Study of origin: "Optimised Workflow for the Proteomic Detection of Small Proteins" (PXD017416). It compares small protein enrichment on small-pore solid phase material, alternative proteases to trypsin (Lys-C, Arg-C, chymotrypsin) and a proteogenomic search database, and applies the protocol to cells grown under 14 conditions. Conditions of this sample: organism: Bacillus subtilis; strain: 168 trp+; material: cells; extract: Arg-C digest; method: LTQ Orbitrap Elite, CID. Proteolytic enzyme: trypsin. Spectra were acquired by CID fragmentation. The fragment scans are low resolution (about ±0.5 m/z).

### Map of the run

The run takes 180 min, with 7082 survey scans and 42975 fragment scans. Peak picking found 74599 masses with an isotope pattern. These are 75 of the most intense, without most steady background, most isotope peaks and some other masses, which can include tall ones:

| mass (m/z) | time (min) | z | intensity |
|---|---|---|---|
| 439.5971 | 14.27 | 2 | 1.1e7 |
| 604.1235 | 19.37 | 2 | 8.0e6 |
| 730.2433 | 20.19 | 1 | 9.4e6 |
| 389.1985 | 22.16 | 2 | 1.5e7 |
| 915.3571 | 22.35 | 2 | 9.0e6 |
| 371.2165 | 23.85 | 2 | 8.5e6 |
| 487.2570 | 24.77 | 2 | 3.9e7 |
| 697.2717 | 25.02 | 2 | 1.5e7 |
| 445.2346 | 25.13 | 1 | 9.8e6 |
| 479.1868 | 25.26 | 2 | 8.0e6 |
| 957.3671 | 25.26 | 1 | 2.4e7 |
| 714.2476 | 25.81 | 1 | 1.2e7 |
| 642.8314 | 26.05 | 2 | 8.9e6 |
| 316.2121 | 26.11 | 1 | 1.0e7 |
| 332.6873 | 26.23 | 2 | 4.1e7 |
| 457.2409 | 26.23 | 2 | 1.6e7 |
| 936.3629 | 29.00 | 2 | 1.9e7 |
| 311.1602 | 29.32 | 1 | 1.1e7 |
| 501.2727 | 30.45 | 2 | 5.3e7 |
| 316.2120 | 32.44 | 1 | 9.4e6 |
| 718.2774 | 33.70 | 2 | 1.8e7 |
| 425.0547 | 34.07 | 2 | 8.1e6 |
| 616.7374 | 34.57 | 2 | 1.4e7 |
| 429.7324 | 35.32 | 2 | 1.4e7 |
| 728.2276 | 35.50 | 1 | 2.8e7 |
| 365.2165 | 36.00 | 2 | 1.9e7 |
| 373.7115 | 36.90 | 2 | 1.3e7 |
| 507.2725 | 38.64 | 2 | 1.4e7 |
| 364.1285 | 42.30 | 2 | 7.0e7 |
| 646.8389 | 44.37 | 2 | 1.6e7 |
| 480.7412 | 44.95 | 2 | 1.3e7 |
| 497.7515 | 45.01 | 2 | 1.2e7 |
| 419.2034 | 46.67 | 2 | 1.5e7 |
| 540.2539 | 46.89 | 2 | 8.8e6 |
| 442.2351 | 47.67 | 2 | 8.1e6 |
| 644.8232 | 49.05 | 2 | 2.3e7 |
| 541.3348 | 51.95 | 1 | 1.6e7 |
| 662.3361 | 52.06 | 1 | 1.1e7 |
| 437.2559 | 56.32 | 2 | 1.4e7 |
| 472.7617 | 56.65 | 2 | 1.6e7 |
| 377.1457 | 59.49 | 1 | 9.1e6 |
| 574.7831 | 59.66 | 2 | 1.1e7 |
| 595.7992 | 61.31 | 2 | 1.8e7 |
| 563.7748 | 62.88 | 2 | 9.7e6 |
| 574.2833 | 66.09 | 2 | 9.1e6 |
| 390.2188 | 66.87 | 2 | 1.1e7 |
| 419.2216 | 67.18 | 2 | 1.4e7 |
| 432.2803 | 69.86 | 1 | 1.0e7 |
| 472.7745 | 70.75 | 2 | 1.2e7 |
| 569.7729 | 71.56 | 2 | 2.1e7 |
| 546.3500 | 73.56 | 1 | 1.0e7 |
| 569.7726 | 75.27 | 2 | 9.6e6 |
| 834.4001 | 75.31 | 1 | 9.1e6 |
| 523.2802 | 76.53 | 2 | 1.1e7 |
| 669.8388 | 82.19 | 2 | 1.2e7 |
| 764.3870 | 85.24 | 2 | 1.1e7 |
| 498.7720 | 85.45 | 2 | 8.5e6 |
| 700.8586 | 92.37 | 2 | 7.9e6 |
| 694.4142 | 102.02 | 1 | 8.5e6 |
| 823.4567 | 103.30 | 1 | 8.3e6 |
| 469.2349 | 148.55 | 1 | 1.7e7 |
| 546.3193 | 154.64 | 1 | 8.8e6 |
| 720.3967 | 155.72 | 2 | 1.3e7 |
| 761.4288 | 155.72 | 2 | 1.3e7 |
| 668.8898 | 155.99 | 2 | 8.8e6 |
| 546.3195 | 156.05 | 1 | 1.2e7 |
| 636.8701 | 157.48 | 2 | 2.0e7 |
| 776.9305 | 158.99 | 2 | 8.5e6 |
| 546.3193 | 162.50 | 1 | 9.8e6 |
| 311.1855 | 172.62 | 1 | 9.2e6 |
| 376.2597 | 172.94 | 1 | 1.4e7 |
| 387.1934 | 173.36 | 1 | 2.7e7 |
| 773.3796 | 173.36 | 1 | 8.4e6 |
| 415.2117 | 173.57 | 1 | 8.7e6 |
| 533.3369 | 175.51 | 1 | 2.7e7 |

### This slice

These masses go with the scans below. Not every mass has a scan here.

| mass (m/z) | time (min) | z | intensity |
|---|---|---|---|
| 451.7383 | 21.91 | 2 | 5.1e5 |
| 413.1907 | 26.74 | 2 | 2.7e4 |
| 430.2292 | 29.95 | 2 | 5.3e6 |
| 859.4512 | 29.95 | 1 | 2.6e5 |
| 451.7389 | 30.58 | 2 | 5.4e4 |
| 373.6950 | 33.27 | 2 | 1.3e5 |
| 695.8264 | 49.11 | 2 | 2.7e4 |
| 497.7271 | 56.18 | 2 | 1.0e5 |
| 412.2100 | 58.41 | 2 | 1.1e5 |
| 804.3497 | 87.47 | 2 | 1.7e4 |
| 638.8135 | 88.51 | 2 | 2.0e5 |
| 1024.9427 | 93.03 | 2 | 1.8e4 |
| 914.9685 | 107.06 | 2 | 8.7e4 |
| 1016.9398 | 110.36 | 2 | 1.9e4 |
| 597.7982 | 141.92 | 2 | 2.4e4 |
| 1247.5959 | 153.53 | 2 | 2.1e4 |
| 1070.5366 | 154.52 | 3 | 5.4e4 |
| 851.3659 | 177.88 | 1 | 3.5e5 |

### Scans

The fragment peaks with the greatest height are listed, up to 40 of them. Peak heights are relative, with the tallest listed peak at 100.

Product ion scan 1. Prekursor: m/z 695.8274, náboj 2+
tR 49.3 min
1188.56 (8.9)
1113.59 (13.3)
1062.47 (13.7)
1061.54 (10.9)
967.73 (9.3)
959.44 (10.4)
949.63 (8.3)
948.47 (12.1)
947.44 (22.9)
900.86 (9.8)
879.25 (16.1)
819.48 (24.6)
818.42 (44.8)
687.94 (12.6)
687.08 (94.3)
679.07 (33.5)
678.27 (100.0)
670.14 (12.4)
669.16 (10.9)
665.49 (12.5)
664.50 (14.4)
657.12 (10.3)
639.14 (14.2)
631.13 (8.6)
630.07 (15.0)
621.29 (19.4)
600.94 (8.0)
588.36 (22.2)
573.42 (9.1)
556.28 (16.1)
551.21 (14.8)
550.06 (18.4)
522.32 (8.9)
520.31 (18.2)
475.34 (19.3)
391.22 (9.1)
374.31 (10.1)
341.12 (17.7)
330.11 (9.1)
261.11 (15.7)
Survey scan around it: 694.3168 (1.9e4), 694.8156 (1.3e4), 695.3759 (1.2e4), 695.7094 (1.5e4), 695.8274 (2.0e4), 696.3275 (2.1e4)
Putative peptide: GGTNNEDDLTLGGK
ID confidence: 0.99
Explained peaks: 261.11 y3, 330.11 b4, 374.31 y4, 475.34 y5, 556.28 b6-17, 588.36 y6, 670.14 b7-18, 687.08 prec-18^2, 818.42 y8, 819.48 y8 M+1, 947.44 y9, 948.47 y9 M+1, 1061.54 y10

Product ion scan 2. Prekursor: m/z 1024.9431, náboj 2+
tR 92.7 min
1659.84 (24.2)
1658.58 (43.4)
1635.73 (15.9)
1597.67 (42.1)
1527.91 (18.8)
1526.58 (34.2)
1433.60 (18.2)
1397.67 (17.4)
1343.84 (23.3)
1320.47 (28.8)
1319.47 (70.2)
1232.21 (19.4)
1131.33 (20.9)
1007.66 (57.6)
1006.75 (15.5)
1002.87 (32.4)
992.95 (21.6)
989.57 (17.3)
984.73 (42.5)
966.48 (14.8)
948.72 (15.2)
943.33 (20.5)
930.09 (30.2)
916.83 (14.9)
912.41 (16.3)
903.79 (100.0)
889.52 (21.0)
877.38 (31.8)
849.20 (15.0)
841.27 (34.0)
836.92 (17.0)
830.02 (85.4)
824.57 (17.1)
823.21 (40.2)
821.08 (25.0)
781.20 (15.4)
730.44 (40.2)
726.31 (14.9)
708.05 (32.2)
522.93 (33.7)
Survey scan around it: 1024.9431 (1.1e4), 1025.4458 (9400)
Putative peptide: NEFPEISTTSKYEANM[Oxidation]GD
ID confidence: 0.99
Explained peaks: 522.93 y5, 781.20 y14^2, 830.02 y15^2, 903.79 y16^2, 930.09 b16^2, 943.33 y8, 1131.33 y10, 1319.47 y12, 1320.47 y12 M+1, 1397.67 b12, 1526.58 b13, 1597.67 b14, 1658.58 y15

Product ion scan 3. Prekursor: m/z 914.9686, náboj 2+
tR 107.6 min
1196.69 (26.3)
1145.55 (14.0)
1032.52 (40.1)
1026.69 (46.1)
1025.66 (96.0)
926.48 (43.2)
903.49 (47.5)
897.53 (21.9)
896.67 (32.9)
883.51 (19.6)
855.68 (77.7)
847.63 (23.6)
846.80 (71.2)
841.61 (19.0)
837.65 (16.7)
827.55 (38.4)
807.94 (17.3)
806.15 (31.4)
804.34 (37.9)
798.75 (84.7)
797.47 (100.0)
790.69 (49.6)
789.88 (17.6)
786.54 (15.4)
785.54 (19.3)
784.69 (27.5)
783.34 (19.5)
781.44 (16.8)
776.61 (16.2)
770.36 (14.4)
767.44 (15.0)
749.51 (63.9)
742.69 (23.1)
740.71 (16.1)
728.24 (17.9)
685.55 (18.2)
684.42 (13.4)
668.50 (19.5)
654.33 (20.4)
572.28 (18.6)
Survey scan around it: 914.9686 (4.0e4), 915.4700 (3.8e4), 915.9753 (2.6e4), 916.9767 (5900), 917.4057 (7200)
Putative peptide: VVGNDKALEVGNADDVLT
ID confidence: 0.90
Explained peaks: 684.42 b7, 749.51 b15^2, 797.47 b8, 804.34 y8, 855.68 b17^2, 903.49 y9, 926.48 b9, 1025.66 b10, 1026.69 b10 M+1, 1032.52 y10, 1145.55 y11, 1196.69 b12

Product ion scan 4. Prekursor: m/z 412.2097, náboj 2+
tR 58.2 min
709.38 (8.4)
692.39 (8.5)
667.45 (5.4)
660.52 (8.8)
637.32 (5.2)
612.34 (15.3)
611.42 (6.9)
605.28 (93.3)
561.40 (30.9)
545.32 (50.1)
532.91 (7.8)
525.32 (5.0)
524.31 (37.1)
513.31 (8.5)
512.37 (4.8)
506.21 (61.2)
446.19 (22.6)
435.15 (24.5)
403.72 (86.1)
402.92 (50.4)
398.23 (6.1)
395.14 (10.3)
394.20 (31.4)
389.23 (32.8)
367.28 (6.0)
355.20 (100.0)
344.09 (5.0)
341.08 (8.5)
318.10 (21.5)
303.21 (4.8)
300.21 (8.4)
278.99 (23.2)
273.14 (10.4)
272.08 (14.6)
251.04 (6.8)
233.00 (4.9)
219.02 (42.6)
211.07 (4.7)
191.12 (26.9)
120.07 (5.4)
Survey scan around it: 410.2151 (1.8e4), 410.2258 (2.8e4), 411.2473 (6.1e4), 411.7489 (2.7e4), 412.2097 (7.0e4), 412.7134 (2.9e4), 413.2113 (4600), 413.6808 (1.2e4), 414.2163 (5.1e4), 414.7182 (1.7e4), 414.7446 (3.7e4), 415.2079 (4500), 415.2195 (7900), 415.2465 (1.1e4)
Putative peptide: AFVAMER
ID confidence: 0.90
Explained peaks: 120.07 imm F, 191.12 a2, 219.02 b2, 300.21 b3-18, 303.21 y5^2, 318.10 b3, 389.23 b4, 402.92 prec-18^2, 435.15 y3, 506.21 y4, 605.28 y5

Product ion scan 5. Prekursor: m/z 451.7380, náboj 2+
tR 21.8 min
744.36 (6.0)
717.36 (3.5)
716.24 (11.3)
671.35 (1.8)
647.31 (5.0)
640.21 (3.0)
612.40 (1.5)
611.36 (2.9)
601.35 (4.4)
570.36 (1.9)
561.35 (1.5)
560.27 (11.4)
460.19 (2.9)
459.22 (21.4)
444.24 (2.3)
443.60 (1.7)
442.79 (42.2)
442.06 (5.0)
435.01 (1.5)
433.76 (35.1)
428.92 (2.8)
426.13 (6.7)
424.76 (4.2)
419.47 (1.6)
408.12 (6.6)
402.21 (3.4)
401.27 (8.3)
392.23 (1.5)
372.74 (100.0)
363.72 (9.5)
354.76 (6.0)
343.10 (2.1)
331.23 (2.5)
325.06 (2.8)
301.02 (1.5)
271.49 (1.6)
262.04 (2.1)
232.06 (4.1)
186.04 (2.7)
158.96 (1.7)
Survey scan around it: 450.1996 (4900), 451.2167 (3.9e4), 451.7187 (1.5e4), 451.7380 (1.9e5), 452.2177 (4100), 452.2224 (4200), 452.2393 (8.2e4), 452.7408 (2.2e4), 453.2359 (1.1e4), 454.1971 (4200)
Putative peptide: TGPSTGAVGR
ID confidence: 0.99
Explained peaks: 232.06 y2, 325.06 b4-18, 331.23 y3, 343.10 b4, 363.72 y8-18^2, 372.74 y8^2, 401.27 y9^2, 402.21 y4, 426.13 b5-18, 442.79 prec-18^2, 444.24 b5, 459.22 y5, 460.19 y5 M+1, 560.27 y6, 561.35 y6 M+1, 647.31 y7, 671.35 b8, 744.36 y8

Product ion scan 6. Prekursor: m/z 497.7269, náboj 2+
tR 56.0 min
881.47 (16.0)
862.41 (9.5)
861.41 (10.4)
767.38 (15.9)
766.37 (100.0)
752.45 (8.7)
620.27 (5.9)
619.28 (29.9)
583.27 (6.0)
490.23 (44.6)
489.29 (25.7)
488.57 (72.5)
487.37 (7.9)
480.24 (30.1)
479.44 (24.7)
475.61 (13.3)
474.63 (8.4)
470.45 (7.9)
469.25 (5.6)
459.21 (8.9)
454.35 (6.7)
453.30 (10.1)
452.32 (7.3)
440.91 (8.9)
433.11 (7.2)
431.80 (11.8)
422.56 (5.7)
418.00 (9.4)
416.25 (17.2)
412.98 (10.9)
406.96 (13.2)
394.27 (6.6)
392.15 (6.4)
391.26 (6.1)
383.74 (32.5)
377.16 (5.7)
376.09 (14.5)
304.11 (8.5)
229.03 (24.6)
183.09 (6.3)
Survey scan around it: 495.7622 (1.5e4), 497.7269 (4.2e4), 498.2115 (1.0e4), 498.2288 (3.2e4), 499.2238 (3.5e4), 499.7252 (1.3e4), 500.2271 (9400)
Putative peptide: IDFEGEER
ID confidence: 0.99
Explained peaks: 229.03 b2, 304.11 y2, 376.09 b3, 383.74 y6^2, 416.25 y3-17, 433.11 y3, 487.37 b4-18, 488.57 prec-18^2, 490.23 y4, 619.28 y5, 620.27 y5 M+1, 766.37 y6, 767.38 y6 M+1, 881.47 y7

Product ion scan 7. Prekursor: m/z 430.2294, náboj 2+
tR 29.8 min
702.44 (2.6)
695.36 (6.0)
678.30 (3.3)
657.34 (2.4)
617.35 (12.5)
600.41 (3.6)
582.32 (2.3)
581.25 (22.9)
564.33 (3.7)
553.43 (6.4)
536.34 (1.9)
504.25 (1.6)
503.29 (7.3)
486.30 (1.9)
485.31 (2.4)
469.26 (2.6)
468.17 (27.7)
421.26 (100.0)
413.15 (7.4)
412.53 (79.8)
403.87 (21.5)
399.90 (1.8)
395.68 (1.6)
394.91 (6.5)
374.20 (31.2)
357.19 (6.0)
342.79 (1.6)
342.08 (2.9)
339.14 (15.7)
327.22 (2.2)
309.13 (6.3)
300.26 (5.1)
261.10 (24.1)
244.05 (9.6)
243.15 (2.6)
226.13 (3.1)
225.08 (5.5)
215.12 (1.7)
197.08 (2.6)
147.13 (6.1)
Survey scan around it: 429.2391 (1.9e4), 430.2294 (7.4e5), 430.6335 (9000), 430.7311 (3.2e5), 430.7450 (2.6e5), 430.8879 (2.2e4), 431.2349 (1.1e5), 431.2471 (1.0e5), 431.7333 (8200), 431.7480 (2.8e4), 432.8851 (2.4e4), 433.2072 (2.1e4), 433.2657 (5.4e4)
Putative peptide: ELNEINK
ID confidence: 0.99
Explained peaks: 147.13 y1, 215.12 a2, 225.08 b2-18, 244.05 y2-17, 261.10 y2, 309.13 y5^2, 339.14 b3-18, 374.20 y3, 421.26 prec-18^2, 468.17 b4-18, 485.31 y4-18, 503.29 y4, 504.25 y4 M+1, 581.25 b5-18, 617.35 y5, 695.36 b6-18

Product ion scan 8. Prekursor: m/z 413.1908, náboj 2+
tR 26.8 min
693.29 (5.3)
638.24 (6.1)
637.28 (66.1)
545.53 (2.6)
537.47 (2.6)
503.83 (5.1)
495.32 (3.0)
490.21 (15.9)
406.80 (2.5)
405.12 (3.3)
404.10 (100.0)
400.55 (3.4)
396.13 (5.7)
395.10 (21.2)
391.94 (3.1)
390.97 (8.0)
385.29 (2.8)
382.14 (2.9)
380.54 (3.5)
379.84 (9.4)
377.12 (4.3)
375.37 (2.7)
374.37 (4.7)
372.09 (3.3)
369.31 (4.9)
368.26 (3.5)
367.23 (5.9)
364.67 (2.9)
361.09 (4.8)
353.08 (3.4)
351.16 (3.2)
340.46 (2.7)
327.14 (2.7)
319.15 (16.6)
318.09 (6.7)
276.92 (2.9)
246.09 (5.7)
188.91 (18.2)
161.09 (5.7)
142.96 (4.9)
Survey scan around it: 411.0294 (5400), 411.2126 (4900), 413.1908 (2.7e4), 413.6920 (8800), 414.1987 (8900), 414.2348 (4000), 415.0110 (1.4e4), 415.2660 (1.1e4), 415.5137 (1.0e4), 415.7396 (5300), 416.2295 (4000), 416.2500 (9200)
Putative peptide: STFEDAR
ID confidence: 0.99
Explained peaks: 161.09 a2, 188.91 b2, 246.09 y2, 318.09 b3-18, 319.15 y5^2, 361.09 y3, 404.10 prec-18^2, 490.21 y4, 637.28 y5, 638.24 y5 M+1

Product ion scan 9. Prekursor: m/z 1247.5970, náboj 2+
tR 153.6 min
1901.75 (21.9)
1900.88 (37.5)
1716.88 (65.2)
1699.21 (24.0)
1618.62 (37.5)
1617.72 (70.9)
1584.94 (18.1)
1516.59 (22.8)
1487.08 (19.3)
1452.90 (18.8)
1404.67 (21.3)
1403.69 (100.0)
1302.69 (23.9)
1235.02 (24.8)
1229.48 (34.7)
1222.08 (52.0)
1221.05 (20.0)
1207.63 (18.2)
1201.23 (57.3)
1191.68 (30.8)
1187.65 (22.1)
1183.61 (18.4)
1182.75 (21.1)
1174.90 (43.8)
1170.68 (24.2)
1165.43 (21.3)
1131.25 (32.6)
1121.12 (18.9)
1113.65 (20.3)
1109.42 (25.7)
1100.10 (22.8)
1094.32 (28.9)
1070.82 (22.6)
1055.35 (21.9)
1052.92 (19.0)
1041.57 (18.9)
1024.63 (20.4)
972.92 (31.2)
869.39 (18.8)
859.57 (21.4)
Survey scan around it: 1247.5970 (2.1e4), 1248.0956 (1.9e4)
Putative peptide: STFNNTIVTITDTHGNAISWSSAG
ID confidence: 0.90
Explained peaks: 859.57 b8-18, 1131.25 b21^2, 1174.90 b22^2 or b11-18, 1187.65 y12, 1302.69 y13, 1403.69 y14, 1404.67 y14 M+1, 1516.59 y15, 1584.94 b15-18, 1617.72 y16, 1618.62 y16 M+1, 1716.88 y17, 1900.88 b18, 1901.75 b18 M+1

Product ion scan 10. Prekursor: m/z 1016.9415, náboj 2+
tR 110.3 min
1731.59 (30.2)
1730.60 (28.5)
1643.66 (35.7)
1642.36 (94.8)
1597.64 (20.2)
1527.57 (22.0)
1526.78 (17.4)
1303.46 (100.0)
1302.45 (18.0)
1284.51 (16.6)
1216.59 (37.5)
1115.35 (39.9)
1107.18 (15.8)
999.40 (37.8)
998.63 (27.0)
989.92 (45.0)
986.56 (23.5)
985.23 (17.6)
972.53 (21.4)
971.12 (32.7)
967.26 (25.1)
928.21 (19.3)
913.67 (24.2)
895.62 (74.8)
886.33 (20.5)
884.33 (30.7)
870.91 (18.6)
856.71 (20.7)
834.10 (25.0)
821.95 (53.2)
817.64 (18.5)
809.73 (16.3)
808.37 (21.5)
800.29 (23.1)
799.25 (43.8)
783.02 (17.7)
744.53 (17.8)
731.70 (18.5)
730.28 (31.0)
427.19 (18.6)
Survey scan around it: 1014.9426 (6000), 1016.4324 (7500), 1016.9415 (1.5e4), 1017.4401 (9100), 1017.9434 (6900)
Against scan 2, this peptide measures about 16.00 Da lighter. Shared peaks include scan 2's b13 and b14. Shifted by that mass, divided by the ion's charge: scan 2's y10 to 1115.35, y12 to 1303.46, y15^2 to 821.95, y16^2 to 895.62.
Putative peptide: NEFPEISTTSKYEANMGD
ID confidence: 0.99
Explained peaks: 730.28 b6, 799.25 y7, 821.95 y15^2, 886.33 y16-18^2, 895.62 y16^2, 1115.35 y10, 1216.59 y11, 1303.46 y12, 1526.78 b13, 1527.57 y14-18, 1597.64 b14

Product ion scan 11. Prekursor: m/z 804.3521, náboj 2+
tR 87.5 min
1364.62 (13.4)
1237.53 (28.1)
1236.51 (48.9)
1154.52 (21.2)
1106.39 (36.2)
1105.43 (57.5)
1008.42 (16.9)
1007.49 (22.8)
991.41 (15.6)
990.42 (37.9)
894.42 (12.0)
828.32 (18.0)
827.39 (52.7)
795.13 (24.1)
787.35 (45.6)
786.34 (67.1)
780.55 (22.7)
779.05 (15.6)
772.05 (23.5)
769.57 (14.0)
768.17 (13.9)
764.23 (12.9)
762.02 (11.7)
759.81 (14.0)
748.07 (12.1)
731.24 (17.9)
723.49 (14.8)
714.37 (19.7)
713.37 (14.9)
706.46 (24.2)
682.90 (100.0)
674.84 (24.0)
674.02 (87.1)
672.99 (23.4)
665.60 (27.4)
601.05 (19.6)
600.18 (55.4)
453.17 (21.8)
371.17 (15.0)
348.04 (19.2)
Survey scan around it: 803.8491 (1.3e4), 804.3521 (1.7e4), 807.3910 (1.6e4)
Putative peptide: IEQMDYNIM[Oxidation]YDR at M+1
ID confidence: 0.99
Explained peaks: 371.17 b3, 453.17 y3, 600.18 y4, 601.05 y4 M+1, 674.02 y10-18^2, 682.90 y10^2, 713.37 y5, 795.13 prec-18^2, 827.39 y6, 828.32 y6 M+1, 894.42 b7, 990.42 y7, 991.41 y7 M+1, 1007.49 b8, 1008.42 b8 M+1, 1105.43 y8, 1106.39 y8 M+1, 1154.52 b9, 1236.51 y9, 1237.53 y9 M+1, 1364.62 y10

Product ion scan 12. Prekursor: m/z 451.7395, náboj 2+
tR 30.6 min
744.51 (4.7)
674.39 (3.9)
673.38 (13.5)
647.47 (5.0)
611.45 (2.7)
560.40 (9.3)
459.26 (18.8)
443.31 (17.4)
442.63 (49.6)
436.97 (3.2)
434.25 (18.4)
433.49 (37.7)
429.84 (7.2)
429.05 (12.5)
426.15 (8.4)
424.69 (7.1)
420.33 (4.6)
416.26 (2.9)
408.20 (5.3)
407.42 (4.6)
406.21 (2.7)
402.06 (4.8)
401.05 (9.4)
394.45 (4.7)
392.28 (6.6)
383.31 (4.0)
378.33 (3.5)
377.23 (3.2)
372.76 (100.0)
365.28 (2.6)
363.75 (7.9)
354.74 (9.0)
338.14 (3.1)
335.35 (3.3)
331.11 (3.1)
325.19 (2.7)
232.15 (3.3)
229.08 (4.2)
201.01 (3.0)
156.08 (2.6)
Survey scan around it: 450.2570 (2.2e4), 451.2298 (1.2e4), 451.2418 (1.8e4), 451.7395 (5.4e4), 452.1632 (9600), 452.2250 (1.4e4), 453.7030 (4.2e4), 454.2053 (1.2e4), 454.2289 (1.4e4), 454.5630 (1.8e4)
Same precursor as scan 5, but 9 min later. Shared peaks include that scan's y2, y3, y5, y6, y7, y8 and y8^2.
Putative peptide: TGPSTGAVGR
ID confidence: 0.99
Explained peaks: 232.15 y2, 325.19 b4-18, 331.11 y3, 372.76 y8^2, 416.26 a5, 426.15 b5-18, 442.63 prec-18^2, 459.26 y5, 560.40 y6, 647.47 y7, 744.51 y8

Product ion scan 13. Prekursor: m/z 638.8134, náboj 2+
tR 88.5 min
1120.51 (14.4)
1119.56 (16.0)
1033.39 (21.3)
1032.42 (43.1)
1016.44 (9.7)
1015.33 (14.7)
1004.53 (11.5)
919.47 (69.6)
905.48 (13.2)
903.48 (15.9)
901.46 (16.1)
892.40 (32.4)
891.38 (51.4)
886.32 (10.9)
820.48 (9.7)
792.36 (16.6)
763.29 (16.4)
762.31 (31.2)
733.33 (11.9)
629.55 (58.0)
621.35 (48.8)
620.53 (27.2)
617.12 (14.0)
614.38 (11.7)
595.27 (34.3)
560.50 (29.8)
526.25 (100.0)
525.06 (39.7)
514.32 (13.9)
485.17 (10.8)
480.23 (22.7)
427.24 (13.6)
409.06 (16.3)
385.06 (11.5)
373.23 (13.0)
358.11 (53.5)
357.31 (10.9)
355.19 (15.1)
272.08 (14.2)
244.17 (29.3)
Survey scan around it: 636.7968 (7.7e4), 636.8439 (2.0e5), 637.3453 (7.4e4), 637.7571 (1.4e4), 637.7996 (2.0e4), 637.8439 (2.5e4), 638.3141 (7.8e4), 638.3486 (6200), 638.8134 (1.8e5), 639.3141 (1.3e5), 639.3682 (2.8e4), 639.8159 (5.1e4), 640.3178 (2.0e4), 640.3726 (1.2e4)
Putative peptide: GQGEIFTSVPNQ
ID confidence: 0.99
Explained peaks: 355.19 b4-17, 358.11 y3, 485.17 b5, 526.25 y5-18, 614.38 b6-18, 629.55 prec-18^2, 733.33 b7, 792.36 y7, 820.48 b8, 901.46 b9-18, 905.48 y8, 919.47 b9

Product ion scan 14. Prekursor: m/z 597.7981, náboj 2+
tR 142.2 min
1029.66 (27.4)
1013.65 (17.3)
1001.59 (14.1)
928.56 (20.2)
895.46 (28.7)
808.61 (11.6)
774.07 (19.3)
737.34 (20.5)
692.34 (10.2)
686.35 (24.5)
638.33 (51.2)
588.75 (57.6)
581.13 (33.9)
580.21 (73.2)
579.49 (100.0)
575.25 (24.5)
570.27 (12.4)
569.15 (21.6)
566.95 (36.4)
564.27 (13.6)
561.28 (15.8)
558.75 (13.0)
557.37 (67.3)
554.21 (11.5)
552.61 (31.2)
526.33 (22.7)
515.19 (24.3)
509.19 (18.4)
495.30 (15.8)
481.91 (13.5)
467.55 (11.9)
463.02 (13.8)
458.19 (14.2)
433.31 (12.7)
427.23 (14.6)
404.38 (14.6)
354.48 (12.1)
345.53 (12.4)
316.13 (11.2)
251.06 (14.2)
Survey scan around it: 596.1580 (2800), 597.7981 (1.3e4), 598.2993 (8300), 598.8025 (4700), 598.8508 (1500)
Putative peptide: AIDSAVEELTF
ID confidence: 0.99
Explained peaks: 458.19 b5, 509.19 y4, 557.37 b6, 588.75 prec-18^2, 638.33 y5, 686.35 b7, 737.34 y6, 808.61 y7, 895.46 y8, 928.56 b9, 1029.66 b10

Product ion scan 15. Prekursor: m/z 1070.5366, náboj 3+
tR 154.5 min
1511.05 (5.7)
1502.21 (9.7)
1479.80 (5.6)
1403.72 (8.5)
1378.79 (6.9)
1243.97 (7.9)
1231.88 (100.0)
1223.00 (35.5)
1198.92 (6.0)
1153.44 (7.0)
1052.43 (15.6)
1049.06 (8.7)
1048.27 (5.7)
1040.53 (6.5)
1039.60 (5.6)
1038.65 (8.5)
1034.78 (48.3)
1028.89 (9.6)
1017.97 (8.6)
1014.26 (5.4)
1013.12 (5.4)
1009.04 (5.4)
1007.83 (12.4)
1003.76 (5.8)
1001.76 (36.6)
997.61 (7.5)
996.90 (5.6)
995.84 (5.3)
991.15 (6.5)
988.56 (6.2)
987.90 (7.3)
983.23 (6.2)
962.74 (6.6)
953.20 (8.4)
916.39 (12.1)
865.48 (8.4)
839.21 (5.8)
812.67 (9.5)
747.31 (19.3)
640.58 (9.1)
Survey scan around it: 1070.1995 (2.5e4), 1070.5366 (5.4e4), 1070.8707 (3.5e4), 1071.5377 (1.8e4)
Putative peptide: none found

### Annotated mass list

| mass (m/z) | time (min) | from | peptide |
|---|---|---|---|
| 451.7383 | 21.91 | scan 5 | TGPSTGAVGR |
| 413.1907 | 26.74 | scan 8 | STFEDAR |
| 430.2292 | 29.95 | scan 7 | ELNEINK |
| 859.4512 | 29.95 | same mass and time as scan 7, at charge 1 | ELNEINK |
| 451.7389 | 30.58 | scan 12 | TGPSTGAVGR |
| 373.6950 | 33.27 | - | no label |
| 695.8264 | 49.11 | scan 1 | GGTNNEDDLTLGGK |
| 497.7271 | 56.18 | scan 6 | IDFEGEER |
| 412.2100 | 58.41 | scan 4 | AFVAMER |
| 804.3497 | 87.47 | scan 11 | IEQMDYNIM[Oxidation]YDR at M+1 |
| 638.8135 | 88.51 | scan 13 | GQGEIFTSVPNQ |
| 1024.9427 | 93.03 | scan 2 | NEFPEISTTSKYEANM[Oxidation]GD |
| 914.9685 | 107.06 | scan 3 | VVGNDKALEVGNADDVLT |
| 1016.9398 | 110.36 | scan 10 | NEFPEISTTSKYEANMGD |
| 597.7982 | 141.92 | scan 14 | AIDSAVEELTF |
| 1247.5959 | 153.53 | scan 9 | STFNNTIVTITDTHGNAISWSSAG |
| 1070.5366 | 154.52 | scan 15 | no label |
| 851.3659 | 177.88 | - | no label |